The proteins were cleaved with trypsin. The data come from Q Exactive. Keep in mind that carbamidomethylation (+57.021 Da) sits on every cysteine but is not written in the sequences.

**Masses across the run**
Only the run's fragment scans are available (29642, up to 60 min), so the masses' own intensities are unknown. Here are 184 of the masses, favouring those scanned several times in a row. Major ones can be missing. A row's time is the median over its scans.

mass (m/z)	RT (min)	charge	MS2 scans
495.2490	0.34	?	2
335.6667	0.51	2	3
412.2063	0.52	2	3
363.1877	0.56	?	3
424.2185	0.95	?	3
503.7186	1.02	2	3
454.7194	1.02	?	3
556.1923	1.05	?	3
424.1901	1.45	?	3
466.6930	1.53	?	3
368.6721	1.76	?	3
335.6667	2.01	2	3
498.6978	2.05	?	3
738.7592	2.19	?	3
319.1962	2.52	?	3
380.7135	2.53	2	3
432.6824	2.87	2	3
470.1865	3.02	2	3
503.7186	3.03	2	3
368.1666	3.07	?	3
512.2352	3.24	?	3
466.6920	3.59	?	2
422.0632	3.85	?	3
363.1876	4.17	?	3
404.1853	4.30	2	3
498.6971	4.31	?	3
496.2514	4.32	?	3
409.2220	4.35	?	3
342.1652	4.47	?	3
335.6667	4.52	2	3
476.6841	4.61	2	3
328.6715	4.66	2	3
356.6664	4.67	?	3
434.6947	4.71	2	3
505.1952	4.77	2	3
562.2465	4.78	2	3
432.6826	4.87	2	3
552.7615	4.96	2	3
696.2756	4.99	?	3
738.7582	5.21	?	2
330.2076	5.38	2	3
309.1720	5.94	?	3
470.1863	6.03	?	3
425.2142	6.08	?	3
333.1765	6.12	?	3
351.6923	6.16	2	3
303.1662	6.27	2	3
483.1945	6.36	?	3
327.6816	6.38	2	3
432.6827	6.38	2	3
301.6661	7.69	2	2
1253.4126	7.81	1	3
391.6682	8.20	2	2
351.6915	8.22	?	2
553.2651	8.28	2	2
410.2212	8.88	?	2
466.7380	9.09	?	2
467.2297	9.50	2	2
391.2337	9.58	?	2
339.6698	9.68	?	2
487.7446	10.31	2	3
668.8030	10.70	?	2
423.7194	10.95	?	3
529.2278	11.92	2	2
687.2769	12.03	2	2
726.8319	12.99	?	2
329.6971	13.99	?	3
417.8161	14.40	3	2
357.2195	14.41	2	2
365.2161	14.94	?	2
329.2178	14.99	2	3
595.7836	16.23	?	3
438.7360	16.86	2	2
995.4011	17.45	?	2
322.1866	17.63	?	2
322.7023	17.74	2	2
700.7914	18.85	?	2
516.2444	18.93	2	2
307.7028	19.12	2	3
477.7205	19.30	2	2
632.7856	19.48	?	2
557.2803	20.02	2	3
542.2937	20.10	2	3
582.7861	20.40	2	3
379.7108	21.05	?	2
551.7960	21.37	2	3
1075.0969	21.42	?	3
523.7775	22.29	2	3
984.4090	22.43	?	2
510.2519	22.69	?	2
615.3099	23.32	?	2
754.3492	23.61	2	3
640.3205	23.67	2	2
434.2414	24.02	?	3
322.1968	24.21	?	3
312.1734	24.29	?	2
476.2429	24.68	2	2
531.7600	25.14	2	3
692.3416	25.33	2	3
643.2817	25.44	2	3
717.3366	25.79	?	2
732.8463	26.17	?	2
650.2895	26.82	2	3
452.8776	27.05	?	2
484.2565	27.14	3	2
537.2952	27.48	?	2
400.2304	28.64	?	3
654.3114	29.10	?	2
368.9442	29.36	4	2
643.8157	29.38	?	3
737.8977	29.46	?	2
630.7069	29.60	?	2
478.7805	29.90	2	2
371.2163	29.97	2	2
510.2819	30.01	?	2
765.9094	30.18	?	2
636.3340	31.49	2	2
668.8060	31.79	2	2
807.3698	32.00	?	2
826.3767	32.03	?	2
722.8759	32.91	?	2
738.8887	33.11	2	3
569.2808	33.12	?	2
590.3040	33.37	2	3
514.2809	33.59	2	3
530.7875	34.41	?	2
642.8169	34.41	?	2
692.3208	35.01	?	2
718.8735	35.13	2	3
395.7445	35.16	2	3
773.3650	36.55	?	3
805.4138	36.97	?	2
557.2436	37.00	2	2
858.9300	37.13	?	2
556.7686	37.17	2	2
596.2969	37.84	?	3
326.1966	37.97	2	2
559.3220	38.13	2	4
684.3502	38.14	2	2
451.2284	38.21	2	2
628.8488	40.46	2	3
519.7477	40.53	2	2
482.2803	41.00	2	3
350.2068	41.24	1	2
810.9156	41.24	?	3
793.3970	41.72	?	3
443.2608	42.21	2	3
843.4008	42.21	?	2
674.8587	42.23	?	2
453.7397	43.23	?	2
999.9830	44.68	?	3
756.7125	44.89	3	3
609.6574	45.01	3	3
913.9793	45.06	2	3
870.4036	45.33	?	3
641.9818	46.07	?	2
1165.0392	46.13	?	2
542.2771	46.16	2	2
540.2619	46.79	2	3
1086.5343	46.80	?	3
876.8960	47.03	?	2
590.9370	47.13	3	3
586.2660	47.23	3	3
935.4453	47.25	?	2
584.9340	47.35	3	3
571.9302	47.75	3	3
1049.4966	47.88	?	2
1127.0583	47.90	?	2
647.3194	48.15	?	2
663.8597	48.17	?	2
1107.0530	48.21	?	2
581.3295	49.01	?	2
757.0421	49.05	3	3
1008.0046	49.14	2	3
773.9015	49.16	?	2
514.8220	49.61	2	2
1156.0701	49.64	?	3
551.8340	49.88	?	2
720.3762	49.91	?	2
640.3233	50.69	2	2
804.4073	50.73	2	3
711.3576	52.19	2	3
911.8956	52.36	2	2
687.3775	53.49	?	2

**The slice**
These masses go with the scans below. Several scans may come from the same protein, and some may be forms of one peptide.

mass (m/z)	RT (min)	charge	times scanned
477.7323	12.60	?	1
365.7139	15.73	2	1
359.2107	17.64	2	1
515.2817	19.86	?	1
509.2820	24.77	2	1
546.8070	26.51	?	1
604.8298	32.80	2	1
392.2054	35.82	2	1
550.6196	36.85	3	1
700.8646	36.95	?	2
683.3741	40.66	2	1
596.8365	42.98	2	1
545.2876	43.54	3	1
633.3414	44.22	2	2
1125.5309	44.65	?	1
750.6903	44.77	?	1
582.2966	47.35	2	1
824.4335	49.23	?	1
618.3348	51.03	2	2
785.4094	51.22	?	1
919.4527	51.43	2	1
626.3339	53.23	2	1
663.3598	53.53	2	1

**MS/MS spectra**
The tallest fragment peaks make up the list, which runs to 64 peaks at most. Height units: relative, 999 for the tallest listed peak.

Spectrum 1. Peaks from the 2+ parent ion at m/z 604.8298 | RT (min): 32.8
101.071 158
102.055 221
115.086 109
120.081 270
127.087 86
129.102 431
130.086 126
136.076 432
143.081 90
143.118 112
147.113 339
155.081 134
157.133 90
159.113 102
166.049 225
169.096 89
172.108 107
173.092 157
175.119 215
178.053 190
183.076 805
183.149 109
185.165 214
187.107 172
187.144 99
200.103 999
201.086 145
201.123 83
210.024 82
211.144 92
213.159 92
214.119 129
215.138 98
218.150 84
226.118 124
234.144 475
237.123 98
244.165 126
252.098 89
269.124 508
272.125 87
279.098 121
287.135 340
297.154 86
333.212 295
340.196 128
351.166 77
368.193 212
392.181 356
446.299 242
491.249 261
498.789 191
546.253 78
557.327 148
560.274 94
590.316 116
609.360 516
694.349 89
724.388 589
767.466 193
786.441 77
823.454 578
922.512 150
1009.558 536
Likeliest peptide: AQSVVDYLVSK
Posterior probability: 0.99
Fragment assignments:
147.113: y1
234.144: y2
333.212: y3
446.299: y4
609.360: y5
724.388: y6
823.454: y7
1009.558: y9
200.103: b2
287.135: b3
129.102: y1-H2O
130.086: y1-NH3
183.076: b2-NH3
269.124: b3-H2O
368.193: b4-H2O
172.108: a2
159.113: int. SV-CO
169.096: int. SV-H2O
185.165: int. LV-CO
187.107: int. SV
213.159: int. LV
279.098: int. DY
392.181: int. DYL
491.249: int. VDYL
101.071: immonium Q
136.076: immonium Y

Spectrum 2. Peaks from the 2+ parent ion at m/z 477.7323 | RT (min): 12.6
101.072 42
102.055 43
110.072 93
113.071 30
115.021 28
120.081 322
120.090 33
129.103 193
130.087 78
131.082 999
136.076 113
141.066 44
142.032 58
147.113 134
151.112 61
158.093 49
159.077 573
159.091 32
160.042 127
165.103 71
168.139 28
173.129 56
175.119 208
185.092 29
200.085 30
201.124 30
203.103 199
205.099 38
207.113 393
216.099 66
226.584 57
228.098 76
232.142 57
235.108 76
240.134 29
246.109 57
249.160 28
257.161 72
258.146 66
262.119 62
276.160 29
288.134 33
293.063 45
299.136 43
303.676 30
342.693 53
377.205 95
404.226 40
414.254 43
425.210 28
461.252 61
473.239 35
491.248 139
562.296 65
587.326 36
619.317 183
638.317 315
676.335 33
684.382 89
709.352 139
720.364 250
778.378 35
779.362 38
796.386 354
Likeliest peptide: SASAFNTEK
Posterior probability: 0.99
Fragment assignments:
147.113: y1
276.160: y2
377.205: y3
491.248: y4
638.317: y5
709.352: y6
796.386: y7
159.077: b2
246.109: b3
129.103: y1-H2O
130.087: y1-NH3
258.146: y2-H2O
473.239: y4-H2O
778.378: y7-H2O
779.362: y7-NH3
425.210: y8-H2O^2
141.066: b2-H2O
228.098: b3-H2O
299.136: b4-H2O
131.082: a2
216.099: int. NT
262.119: int. FN
102.055: immonium E
120.081: immonium F

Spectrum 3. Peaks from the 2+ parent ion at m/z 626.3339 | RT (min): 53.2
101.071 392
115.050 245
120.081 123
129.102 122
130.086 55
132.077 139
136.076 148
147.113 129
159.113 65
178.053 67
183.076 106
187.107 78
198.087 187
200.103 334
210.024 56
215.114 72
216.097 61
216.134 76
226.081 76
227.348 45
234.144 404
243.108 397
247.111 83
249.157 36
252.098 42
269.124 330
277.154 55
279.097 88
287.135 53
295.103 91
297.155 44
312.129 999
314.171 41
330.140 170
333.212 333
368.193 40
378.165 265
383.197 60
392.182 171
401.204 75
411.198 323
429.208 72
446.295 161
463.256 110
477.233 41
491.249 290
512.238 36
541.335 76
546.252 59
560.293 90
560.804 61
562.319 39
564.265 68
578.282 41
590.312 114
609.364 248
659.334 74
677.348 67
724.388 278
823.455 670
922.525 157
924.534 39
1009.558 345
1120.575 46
Against scan 1, this peptide measures about 43.01 Da heavier. Recurring here: scan 1's y1, y2, y3, y4, y5, y6, y7 and y9. Shifted by that mass: that scan's b2 to 243.108, b3 to 330.140.
Likeliest peptide: (carb)-AQSVVDYLVSK
Posterior probability: 0.90
Fragment assignments:
147.113: y1
234.144: y2
333.212: y3
446.295: y4
609.364: y5
724.388: y6
823.455: y7
922.525: y8
1009.558: y9
115.050: b1
243.108: b2
330.140: b3
429.208: b4
129.102: y1-H2O
130.086: y1-NH3
216.134: y2-H2O
1120.575: y10-NH3
226.081: b2-NH3
312.129: b3-H2O
411.198: b4-H2O
215.114: a2
159.113: int. SV-CO
187.107: int. SV
198.087: int. QS-H2O
216.097: int. QS
249.157: int. YL-CO
277.154: int. YL
279.097: int. DY
314.171: int. VVD
378.165: int. VDY
392.182: int. DYL
401.204: int. SVVD
463.256: int. YLVS
477.233: int. VVDY
491.249: int. VDYL
101.071: immonium Q
136.076: immonium Y

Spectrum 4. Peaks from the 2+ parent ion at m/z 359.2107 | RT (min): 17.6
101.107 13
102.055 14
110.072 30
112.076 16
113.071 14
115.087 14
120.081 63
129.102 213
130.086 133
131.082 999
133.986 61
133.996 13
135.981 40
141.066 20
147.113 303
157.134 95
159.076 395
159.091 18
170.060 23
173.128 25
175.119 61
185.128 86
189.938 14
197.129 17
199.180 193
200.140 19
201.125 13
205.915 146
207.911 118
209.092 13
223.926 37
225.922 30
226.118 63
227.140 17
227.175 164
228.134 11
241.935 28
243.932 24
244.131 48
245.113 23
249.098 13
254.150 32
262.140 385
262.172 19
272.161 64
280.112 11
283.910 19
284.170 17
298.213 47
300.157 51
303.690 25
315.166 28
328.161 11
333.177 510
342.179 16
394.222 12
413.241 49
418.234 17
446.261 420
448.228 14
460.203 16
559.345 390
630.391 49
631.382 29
Likeliest peptide: SALLADK
Posterior probability: 0.99
Fragment assignments:
147.113: y1
262.140: y2
333.177: y3
446.261: y4
559.345: y5
159.076: b2
272.161: b3
129.102: y1-H2O
130.086: y1-NH3
244.131: y2-H2O
245.113: y2-NH3
315.166: y3-H2O
141.066: b2-H2O
254.150: b3-H2O
131.082: a2
157.134: int. AL-CO
185.128: int. AL
199.180: int. LL-CO
227.175: int. LL
298.213: int. ALL
300.157: int. LAD
413.241: int. LLAD
101.107: immonium K

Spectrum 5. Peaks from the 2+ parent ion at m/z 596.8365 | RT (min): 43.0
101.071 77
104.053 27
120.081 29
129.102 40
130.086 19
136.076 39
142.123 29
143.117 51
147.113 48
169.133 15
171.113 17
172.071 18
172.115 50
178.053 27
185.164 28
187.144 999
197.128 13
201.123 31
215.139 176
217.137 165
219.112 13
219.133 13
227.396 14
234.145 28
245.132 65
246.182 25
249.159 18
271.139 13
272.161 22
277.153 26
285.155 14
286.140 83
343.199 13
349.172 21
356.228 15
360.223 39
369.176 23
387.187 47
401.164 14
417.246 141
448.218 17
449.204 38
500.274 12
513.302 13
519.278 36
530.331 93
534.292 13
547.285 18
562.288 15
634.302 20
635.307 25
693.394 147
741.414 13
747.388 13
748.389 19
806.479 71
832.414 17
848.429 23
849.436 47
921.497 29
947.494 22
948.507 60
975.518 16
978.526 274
Likeliest peptide: TLGDIYLGNVK
Posterior probability: 0.90
Fragment assignments:
147.113: y1
246.182: y2
360.223: y3
417.246: y4
530.331: y5
693.394: y6
806.479: y7
921.497: y8
978.526: y9
215.139: b2
272.161: b3
387.187: b4
500.274: b5
947.494: b9
129.102: y1-H2O
130.086: y1-NH3
343.199: y3-NH3
513.302: y5-NH3
197.128: b2-H2O
369.176: b4-H2O
187.144: a2
143.117: int. LG-CO
171.113: int. LG
172.071: int. GN
249.159: int. IY-CO
271.139: int. GNV
277.153: int. IY
285.155: int. LGN
286.140: int. LGD
448.218: int. YLGN
449.204: int. GDIY
136.076: immonium Y

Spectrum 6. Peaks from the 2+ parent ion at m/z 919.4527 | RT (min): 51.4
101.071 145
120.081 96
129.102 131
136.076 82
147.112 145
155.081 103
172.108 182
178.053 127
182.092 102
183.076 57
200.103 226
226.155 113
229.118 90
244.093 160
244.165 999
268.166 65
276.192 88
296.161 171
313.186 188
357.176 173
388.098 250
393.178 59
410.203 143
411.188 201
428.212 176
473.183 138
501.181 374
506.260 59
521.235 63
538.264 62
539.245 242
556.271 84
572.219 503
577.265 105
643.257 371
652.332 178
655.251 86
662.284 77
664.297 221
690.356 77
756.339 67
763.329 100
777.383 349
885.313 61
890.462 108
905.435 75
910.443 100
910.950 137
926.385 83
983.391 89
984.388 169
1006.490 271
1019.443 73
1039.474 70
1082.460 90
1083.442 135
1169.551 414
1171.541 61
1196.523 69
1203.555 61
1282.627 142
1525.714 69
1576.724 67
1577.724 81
Likeliest peptide: QALDQLYTQLSAM(ox)DPK
Posterior probability: 0.99
Fragment assignments:
147.112: y1
244.165: y2
577.265: y5
664.297: y6
777.383: y7
905.435: y8
1006.490: y9
1169.551: y10
1282.627: y11
1525.714: y13
200.103: b2
313.186: b3
428.212: b4
556.271: b5
129.102: y1-H2O
226.155: y2-H2O
182.092: b2-H2O
183.076: b2-NH3
296.161: b3-NH3
410.203: b4-H2O
411.188: b4-NH3
538.264: b5-H2O
539.245: b5-NH3
652.332: b6-NH3
1576.724: b14-H2O
1577.724: b14-NH3
101.071: a1
172.108: a2
910.443: precursor-H2O^2
910.950: precursor-NH3^2
229.118: int. LD
244.093: int. DQ
357.176: int. LDQ
393.178: int. YTQ
506.260: int. QLYT
136.076: immonium Y

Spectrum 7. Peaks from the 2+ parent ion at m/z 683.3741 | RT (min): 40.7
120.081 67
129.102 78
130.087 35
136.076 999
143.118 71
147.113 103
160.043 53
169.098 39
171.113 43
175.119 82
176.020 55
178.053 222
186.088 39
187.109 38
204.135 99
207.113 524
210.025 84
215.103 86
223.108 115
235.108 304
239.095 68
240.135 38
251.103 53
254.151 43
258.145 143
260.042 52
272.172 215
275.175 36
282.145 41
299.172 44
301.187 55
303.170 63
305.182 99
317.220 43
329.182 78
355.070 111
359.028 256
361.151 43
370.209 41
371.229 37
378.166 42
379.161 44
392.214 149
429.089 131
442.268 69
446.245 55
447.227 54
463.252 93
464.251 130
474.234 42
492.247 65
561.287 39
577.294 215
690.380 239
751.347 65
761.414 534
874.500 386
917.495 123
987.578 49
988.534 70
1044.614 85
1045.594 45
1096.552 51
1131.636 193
Likeliest peptide: YASGLLALNASTGK
Posterior probability: 0.99
Fragment assignments:
147.113: y1
204.135: y2
305.182: y3
392.214: y4
463.252: y5
577.294: y6
690.380: y7
761.414: y8
874.500: y9
987.578: y10
1044.614: y11
1131.636: y12
235.108: b2
379.161: b4
492.247: b5
129.102: y1-H2O
130.087: y1-NH3
187.109: y2-NH3
361.151: b4-H2O
474.234: b5-H2O
207.113: a2
464.251: a5
143.118: int. GL-CO
171.113: int. GL
186.088: int. NA
240.135: int. SGL-H2O
258.145: int. SGL
299.172: int. ALN
329.182: int. ASGL
370.209: int. ALNA
371.229: int. SGLL
136.076: immonium Y

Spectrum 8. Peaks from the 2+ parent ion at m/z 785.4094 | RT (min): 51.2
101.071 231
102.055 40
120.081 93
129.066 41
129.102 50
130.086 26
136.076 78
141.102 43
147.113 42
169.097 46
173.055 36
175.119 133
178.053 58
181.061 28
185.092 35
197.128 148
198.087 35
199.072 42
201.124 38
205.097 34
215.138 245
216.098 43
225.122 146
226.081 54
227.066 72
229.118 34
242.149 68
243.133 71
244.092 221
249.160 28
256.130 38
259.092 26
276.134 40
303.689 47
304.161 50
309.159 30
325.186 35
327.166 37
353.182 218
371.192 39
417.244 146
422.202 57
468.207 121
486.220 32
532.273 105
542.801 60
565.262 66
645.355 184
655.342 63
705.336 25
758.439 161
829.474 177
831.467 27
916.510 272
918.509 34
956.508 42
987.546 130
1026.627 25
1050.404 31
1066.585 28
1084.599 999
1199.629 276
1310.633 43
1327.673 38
Likeliest peptide: ELQDPASAILDIER
Posterior probability: 0.99
Fragment assignments:
175.119: y1
304.161: y2
417.244: y3
532.273: y4
645.355: y5
758.439: y6
829.474: y7
916.510: y8
987.546: y9
1084.599: y10
542.801: y10^2
1199.629: y11
1327.673: y12
243.133: b2
371.192: b3
486.220: b4
1066.585: y10-H2O
655.342: y12-H2O^2
225.122: b2-H2O
353.182: b3-H2O
468.207: b4-H2O
565.262: b5-H2O
102.055: a1
215.138: a2
141.102: int. PA-CO
169.097: int. PA
201.124: int. LD-CO
216.098: int. QD-CO
229.118: int. LD
242.149: int. LQ
244.092: int. QD
256.130: int. PAS
327.166: int. PASA
101.071: immonium Q

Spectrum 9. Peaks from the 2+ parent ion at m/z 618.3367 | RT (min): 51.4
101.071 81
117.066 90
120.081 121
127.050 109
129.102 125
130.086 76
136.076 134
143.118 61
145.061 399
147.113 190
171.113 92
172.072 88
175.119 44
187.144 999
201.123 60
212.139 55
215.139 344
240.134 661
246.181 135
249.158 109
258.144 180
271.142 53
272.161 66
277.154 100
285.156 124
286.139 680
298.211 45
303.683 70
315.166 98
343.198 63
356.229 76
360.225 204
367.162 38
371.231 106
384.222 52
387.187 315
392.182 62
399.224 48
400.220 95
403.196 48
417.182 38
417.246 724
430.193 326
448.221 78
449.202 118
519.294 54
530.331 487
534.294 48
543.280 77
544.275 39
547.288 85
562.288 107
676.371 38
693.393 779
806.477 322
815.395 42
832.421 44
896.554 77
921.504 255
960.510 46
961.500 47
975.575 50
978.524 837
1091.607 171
Relative to scan 5, this peptide measures about 43.00 Da heavier. Recurring here: that scan's y2, y3, y4, y5, y6, y7, y8 and y9. Moved by the same mass: scan 5's b2 to 258.144, b3 to 315.166, b4 to 430.193, b5 to 543.280.
Likeliest peptide: (carb)-TLGDIYLGNVK
Posterior probability: 0.85
Fragment assignments:
147.113: y1
246.181: y2
360.225: y3
417.246: y4
530.331: y5
693.393: y6
806.477: y7
921.504: y8
978.524: y9
1091.607: y10
145.061: b1
258.144: b2
315.166: b3
430.193: b4
543.280: b5
129.102: y1-H2O
130.086: y1-NH3
343.198: y3-NH3
400.220: y4-NH3
676.371: y6-NH3
960.510: y9-H2O
961.500: y9-NH3
240.134: b2-H2O
117.066: a1
143.118: int. LG-CO
171.113: int. LG
172.072: int. GN
249.158: int. IY-CO
271.142: int. GNV
277.154: int. IY
285.156: int. LGN
286.139: int. LGD
384.222: int. LGNV
392.182: int. DIY
399.224: int. LGDI
448.221: int. YLGN
449.202: int. GDIY
136.076: immonium Y

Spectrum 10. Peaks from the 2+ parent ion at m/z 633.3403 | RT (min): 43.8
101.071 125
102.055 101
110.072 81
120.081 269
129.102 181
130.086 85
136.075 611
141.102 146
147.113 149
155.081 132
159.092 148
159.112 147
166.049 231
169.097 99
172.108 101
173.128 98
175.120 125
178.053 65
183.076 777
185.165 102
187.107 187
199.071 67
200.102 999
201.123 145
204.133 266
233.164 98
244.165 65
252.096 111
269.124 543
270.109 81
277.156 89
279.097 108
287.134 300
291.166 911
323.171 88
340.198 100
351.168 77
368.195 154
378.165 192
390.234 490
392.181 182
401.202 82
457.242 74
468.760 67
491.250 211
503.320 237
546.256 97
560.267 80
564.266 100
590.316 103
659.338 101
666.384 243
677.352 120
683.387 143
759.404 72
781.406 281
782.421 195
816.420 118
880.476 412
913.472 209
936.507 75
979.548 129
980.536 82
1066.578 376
Likeliest peptide: unassigned

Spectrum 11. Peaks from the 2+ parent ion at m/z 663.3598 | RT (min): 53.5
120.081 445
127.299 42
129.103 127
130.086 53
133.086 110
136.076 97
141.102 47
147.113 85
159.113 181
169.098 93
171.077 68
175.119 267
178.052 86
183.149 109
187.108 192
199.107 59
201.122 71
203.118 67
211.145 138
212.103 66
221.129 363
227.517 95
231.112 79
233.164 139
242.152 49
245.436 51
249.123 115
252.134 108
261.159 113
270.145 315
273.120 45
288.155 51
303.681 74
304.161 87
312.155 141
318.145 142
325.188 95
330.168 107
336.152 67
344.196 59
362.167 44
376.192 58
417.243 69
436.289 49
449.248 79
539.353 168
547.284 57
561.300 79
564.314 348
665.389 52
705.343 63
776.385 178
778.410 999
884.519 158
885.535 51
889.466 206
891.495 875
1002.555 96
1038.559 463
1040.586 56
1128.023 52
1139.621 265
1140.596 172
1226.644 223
Likeliest peptide: VSTFLDVFIQ(deam)R
Posterior probability: 0.99
Fragment assignments:
175.119: y1
304.161: y2
417.243: y3
564.314: y4
778.410: y6
891.495: y7
1038.559: y8
1139.621: y9
1226.644: y10
187.108: b2
288.155: b3
547.284: y4-NH3
561.300: y9-H2O^2
169.098: b2-H2O
270.145: b3-H2O
159.113: a2
221.129: int. TF-CO
231.112: int. TF-H2O
233.164: int. FL-CO
249.123: int. TF
261.159: int. FL
120.081: immonium F

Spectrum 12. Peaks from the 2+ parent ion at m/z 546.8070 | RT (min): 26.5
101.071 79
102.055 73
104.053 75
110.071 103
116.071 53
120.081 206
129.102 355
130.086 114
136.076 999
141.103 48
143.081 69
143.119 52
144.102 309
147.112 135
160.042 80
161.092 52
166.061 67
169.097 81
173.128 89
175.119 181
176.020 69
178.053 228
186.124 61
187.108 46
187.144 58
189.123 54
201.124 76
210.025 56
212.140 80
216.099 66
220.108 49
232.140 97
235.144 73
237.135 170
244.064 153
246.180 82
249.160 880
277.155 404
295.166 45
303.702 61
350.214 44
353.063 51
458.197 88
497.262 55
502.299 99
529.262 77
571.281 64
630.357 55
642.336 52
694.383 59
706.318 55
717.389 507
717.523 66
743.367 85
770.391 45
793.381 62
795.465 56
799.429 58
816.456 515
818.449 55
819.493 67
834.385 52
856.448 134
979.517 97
Likeliest peptide: LYVSQNQLK
Posterior probability: 0.99
Fragment assignments:
147.112: y1
502.299: y4
630.357: y5
717.389: y6
816.456: y7
979.517: y8
277.155: b2
129.102: y1-H2O
130.086: y1-NH3
799.429: y7-NH3
249.160: a2
169.097: int. VS-H2O
187.108: int. VS
216.099: int. SQ
458.197: int. SQNQ
101.071: immonium Q
136.076: immonium Y

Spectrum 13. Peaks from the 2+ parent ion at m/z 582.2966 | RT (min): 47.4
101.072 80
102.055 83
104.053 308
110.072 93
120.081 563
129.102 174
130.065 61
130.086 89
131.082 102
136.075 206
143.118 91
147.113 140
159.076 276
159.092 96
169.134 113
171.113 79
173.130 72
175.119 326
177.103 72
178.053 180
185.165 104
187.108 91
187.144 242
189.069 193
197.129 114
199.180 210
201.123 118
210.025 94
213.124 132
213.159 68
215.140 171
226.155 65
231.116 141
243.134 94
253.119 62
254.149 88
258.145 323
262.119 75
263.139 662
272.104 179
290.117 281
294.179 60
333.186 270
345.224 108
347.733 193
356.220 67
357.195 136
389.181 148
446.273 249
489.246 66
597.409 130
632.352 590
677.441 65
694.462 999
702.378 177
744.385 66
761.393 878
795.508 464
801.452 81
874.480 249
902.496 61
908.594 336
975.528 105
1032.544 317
Likeliest peptide: MGTIEWLGTR
Posterior probability: 0.99
Fragment assignments:
175.119: y1
333.186: y3
446.273: y4
632.352: y5
761.393: y6
874.480: y7
975.528: y8
1032.544: y9
189.069: b2
290.117: b3
272.104: b3-H2O
262.119: a3
357.195: int. WLG
102.055: immonium E
104.053: immonium M
159.092: immonium W

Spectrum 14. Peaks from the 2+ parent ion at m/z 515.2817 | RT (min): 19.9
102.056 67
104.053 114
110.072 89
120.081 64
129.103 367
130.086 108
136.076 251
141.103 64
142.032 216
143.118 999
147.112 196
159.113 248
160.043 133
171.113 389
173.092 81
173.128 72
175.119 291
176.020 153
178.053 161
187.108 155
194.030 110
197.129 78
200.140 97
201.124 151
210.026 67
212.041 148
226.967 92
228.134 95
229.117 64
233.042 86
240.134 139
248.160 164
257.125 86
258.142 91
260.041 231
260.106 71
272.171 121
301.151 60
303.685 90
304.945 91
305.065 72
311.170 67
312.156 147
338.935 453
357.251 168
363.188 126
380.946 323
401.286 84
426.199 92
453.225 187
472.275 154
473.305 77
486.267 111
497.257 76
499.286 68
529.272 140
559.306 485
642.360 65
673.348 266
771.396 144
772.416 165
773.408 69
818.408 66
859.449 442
Likeliest peptide: AVSVNPVDTK
Posterior probability: 0.99
Fragment assignments:
147.112: y1
248.160: y2
363.188: y3
559.306: y5
673.348: y6
772.416: y7
859.449: y8
171.113: b2
258.142: b3
129.103: y1-H2O
130.086: y1-NH3
240.134: b3-H2O
143.118: a2
301.151: int. SVN
311.170: int. VNP
312.156: int. PVD
426.199: int. NPVD

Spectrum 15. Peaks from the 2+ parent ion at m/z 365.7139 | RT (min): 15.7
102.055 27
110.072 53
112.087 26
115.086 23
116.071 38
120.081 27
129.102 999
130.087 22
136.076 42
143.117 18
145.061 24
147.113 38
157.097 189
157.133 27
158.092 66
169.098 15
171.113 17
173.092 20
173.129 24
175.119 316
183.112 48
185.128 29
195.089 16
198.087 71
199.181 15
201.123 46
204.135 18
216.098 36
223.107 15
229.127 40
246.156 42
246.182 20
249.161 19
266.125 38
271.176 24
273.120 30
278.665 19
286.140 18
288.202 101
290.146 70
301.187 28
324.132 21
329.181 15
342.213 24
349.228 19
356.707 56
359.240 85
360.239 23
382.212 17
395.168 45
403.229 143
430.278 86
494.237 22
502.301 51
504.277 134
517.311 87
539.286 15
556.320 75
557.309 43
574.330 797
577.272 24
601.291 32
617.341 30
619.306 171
Likeliest peptide: GVGSALAR
Posterior probability: 0.99
Fragment assignments:
175.119: y1
246.156: y2
359.240: y3
430.278: y4
517.311: y5
574.330: y6
157.097: b2
158.092: y1-NH3
229.127: y2-NH3
342.213: y3-NH3
557.309: y6-NH3
278.665: y6-H2O^2
129.102: a2
356.707: precursor-H2O^2
145.061: int. GS
157.133: int. AL-CO
185.128: int. AL
198.087: int. GSA-H2O
216.098: int. GSA
329.181: int. GSAL
112.087: immonium R-NH3

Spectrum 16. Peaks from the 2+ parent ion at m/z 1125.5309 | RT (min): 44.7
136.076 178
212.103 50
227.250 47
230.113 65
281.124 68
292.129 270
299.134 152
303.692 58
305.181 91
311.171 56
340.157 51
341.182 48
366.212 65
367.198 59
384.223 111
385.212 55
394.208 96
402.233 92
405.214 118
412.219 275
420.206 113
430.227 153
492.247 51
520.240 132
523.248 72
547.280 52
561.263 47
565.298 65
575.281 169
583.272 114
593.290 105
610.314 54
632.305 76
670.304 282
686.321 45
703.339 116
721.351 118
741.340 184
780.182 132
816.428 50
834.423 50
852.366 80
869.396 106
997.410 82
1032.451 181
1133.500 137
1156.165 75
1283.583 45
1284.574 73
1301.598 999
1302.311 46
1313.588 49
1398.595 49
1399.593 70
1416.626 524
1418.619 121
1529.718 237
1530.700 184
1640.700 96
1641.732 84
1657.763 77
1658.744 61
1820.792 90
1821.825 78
Likeliest peptide: AGTSLYQIDPATYQASYDSAK
Posterior probability: 0.99
Fragment assignments:
305.181: y3
420.206: y4
583.272: y5
670.304: y6
741.340: y7
869.396: y8
1032.451: y9
1133.500: y10
1301.598: y12
1416.626: y13
1529.718: y14
1657.763: y15
230.113: b3
430.227: b5
593.290: b6
721.351: b7
834.423: b8
852.366: y8-NH3
1283.583: y12-H2O
1284.574: y12-NH3
1398.595: y13-H2O
1399.593: y13-NH3
212.103: b3-H2O
299.134: b4-H2O
412.219: b5-H2O
575.281: b6-H2O
703.339: b7-H2O
816.428: b8-H2O
402.233: a5
565.298: a6
292.129: int. YQ
405.214: int. LYQ
520.240: int. YQID
561.263: int. PATYQ
632.305: int. PATYQA
136.076: immonium Y

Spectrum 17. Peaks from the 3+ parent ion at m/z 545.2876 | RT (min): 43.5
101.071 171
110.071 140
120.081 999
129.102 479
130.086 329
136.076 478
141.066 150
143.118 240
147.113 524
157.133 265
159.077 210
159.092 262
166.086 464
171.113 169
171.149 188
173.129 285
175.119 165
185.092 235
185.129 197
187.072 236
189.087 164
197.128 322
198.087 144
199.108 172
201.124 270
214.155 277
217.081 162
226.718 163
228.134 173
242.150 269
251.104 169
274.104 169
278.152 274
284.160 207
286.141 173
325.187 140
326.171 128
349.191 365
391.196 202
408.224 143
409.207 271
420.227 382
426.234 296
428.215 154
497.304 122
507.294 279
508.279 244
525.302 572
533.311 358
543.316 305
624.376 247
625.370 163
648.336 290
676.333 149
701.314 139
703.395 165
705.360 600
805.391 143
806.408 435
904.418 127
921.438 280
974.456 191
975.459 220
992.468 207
Likeliest peptide: QLTTVVADTGDIAAMK
Posterior probability: 0.99
Fragment assignments:
147.113: y1
278.152: y2
349.191: y3
420.227: y4
533.311: y5
648.336: y6
705.360: y7
806.408: y8
921.438: y9
992.468: y10
242.150: b2
543.316: b5
129.102: y1-H2O
130.086: y1-NH3
904.418: y9-NH3
974.456: y10-H2O
975.459: y10-NH3
325.187: b3-H2O
326.171: b3-NH3
426.234: b4-H2O
525.302: b5-H2O
624.376: b6-H2O
101.071: a1
214.155: a2
141.066: int. TG-H2O
143.118: int. VA-CO
157.133: int. IA-CO
159.077: int. TG
171.113: int. VA
173.129: int. TV-CO
185.129: int. IA
187.072: int. AD
189.087: int. DT-CO
201.124: int. TV
217.081: int. DT
274.104: int. DTG
286.141: int. VAD

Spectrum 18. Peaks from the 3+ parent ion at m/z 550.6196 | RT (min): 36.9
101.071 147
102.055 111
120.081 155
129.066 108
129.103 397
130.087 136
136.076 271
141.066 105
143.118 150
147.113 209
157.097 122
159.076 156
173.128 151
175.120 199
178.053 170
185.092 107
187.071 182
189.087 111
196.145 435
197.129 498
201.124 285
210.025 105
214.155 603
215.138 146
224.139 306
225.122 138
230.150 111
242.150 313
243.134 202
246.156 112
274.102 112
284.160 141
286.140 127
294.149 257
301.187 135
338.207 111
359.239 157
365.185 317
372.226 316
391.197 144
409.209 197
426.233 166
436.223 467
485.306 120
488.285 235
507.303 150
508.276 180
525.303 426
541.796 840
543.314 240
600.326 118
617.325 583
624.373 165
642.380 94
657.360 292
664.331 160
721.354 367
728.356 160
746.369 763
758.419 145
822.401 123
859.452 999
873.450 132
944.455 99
Against scan 17, this peptide measures about 16.00 Da heavier. Shared peaks include scan 17's b2, b5 and y1. Shifted by that mass: that scan's y2 to 294.149, y3 to 365.185, y4 to 436.223, y6 to 664.331, y7 to 721.354.
Likeliest peptide: QLTTVVADTGDIAAM(ox)K
Posterior probability: 0.99
Fragment assignments:
147.113: y1
294.149: y2
365.185: y3
436.223: y4
664.331: y6
721.354: y7
822.401: y8
242.150: b2
543.314: b5
642.380: b6
129.103: y1-H2O
130.087: y1-NH3
230.150: y2-CH4SO
301.187: y3-CH4SO
372.226: y4-CH4SO
485.306: y5-CH4SO
657.360: y7-CH4SO
224.139: b2-H2O
225.122: b2-NH3
426.233: b4-H2O
525.303: b5-H2O
624.373: b6-H2O
101.071: a1
214.155: a2
274.102: int. DTG
286.140: int. VAD
Apparently also in the isolation window: QLLEEELAR [z=2] - y1 175.120, y2 246.156, y3 359.239, y4 488.285, y5 617.325, y6 746.369, y7 859.452

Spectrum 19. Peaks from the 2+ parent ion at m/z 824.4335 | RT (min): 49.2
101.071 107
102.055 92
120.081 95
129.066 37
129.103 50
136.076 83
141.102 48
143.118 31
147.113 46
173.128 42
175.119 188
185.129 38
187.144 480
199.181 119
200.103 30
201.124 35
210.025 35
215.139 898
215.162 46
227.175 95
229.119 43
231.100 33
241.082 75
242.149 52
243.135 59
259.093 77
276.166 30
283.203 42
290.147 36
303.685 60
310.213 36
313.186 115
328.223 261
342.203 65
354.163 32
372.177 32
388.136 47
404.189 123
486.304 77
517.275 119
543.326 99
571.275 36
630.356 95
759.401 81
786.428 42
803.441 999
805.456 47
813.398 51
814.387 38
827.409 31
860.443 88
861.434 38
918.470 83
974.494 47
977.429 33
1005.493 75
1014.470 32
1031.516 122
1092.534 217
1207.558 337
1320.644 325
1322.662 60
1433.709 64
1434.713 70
Likeliest peptide: TLILDSSDPYGPLTR
Posterior probability: 0.99
Fragment assignments:
175.119: y1
276.166: y2
486.304: y4
543.326: y5
803.441: y7
918.470: y8
1005.493: y9
1092.534: y10
1207.558: y11
1320.644: y12
215.139: b2
328.223: b3
310.213: b3-H2O
827.409: b8-H2O
187.144: a2
199.181: int. LI-CO
201.124: int. LD-CO
227.175: int. LI
229.119: int. LD
342.203: int. ILD
136.076: immonium Y

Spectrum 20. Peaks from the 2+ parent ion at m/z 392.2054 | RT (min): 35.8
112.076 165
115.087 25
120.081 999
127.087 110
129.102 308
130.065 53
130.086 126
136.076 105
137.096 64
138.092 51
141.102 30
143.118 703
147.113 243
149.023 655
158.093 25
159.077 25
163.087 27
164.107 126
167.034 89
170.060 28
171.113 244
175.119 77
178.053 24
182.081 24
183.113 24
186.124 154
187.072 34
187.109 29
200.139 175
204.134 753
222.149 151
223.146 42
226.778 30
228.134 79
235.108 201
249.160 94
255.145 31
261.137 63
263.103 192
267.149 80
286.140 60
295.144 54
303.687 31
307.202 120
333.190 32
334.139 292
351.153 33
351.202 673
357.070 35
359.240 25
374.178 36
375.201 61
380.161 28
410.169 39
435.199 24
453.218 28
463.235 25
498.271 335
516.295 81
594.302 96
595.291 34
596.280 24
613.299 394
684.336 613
Likeliest peptide: VADFFGK
Posterior probability: 0.99
Fragment assignments:
147.113: y1
204.134: y2
351.202: y3
498.271: y4
613.299: y5
684.336: y6
171.113: b2
286.140: b3
129.102: y1-H2O
130.086: y1-NH3
186.124: y2-H2O
187.109: y2-NH3
333.190: y3-H2O
595.291: y5-H2O
143.118: a2
159.077: int. AD-CO
187.072: int. AD
235.108: int. DF-CO
263.103: int. DF
267.149: int. FF-CO
295.144: int. FF
334.139: int. ADF
410.169: int. DFF
120.081: immonium F

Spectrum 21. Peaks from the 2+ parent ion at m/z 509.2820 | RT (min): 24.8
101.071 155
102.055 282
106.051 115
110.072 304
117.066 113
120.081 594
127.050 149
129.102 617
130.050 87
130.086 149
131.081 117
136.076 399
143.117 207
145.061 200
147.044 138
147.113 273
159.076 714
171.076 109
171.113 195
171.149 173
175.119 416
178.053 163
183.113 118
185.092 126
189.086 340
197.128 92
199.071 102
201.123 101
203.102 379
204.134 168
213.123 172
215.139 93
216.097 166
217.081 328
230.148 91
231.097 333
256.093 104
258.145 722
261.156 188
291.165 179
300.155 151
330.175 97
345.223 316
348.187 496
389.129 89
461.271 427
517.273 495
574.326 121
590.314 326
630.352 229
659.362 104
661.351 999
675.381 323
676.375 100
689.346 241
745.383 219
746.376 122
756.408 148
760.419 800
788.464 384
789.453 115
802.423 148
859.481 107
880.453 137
Likeliest peptide: TGVVAEIGSGK
Posterior probability: 0.99
Fragment assignments:
147.113: y1
204.134: y2
291.165: y3
348.187: y4
461.271: y5
590.314: y6
661.351: y7
760.419: y8
859.481: y9
159.076: b2
258.145: b3
129.102: y1-H2O
130.086: y1-NH3
330.175: y4-H2O
131.081: a2
230.148: a3
300.155: int. VAE
102.055: immonium E

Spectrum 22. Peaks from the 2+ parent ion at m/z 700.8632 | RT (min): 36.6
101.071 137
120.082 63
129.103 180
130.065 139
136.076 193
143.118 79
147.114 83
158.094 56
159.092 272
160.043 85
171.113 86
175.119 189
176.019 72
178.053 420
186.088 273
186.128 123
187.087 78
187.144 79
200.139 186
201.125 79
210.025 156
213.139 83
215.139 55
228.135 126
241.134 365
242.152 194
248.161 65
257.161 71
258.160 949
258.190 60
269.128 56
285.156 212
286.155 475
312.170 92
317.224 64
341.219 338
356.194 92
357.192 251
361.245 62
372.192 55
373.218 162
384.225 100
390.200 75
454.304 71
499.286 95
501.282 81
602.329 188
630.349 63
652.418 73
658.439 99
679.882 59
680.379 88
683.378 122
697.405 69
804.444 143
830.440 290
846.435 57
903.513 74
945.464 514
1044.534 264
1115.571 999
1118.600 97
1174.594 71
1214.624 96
Likeliest peptide: WVAVDEVTQPTR
Posterior probability: 0.99
Fragment assignments:
175.119: y1
373.218: y3
501.282: y4
602.329: y5
830.440: y7
945.464: y8
1044.534: y9
1115.571: y10
1214.624: y11
286.155: b2
357.192: b3
158.094: y1-NH3
356.194: y3-NH3
683.378: y6-H2O
258.160: a2
143.118: int. VA-CO
171.113: int. VA
201.125: int. VT
101.071: immonium Q
159.092: immonium W

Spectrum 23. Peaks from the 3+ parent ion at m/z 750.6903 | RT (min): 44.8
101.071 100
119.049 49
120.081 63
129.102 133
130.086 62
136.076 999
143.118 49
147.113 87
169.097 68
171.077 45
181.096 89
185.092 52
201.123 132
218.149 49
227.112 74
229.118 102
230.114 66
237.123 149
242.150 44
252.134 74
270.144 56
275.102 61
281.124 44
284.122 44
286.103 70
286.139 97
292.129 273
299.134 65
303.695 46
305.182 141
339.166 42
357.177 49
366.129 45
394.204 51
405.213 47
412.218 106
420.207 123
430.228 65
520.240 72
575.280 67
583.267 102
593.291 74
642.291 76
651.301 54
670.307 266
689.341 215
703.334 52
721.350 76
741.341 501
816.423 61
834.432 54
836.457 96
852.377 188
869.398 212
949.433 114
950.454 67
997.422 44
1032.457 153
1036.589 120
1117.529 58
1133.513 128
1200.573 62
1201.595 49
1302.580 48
Same neutral mass as scan 16, in a different charge state and at about the same time. Recurring here: that scan's y3, y4, y5, y6, y7, y8, y9 and y10.
Likeliest peptide: AGTSLYQIDPATYQASYDSAK
Posterior probability: 0.99
Fragment assignments:
147.113: y1
218.149: y2
305.182: y3
420.207: y4
583.267: y5
670.307: y6
741.341: y7
869.398: y8
1032.457: y9
1133.513: y10
651.301: y12^2
230.114: b3
430.228: b5
593.291: b6
721.350: b7
834.432: b8
129.102: y1-H2O
130.086: y1-NH3
201.123: y2-NH3
852.377: y8-NH3
642.291: y12-H2O^2
299.134: b4-H2O
412.218: b5-H2O
575.280: b6-H2O
703.334: b7-H2O
816.423: b8-H2O
1200.573: b12-H2O
101.071: a2
169.097: int. PA
229.118: int. ID
242.150: int. QI
252.134: int. PAT-H2O
270.144: int. PAT
284.122: int. DPA
292.129: int. YQ
357.177: int. QID
366.129: int. SYD
405.213: int. LYQ
520.240: int. YQID
136.076: immonium Y

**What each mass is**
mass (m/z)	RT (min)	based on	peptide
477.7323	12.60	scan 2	SASAFNTEK
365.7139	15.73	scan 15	GVGSALAR
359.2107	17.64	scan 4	SALLADK
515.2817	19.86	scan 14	AVSVNPVDTK
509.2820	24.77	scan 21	TGVVAEIGSGK
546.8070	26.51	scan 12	LYVSQNQLK
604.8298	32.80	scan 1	AQSVVDYLVSK
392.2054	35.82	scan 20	VADFFGK
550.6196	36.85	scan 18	QLTTVVADTGDIAAM(ox)K
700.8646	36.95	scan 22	WVAVDEVTQPTR
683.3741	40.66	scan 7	YASGLLALNASTGK
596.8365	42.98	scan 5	TLGDIYLGNVK
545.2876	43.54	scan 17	QLTTVVADTGDIAAMK
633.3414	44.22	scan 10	unknown
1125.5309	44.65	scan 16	AGTSLYQIDPATYQASYDSAK
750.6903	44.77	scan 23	AGTSLYQIDPATYQASYDSAK
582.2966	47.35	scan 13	MGTIEWLGTR
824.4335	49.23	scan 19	TLILDSSDPYGPLTR
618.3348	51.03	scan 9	(carb)-TLGDIYLGNVK
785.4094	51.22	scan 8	ELQDPASAILDIER
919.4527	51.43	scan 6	QALDQLYTQLSAM(ox)DPK
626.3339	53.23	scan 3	(carb)-AQSVVDYLVSK
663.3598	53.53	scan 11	VSTFLDVFIQ(deam)R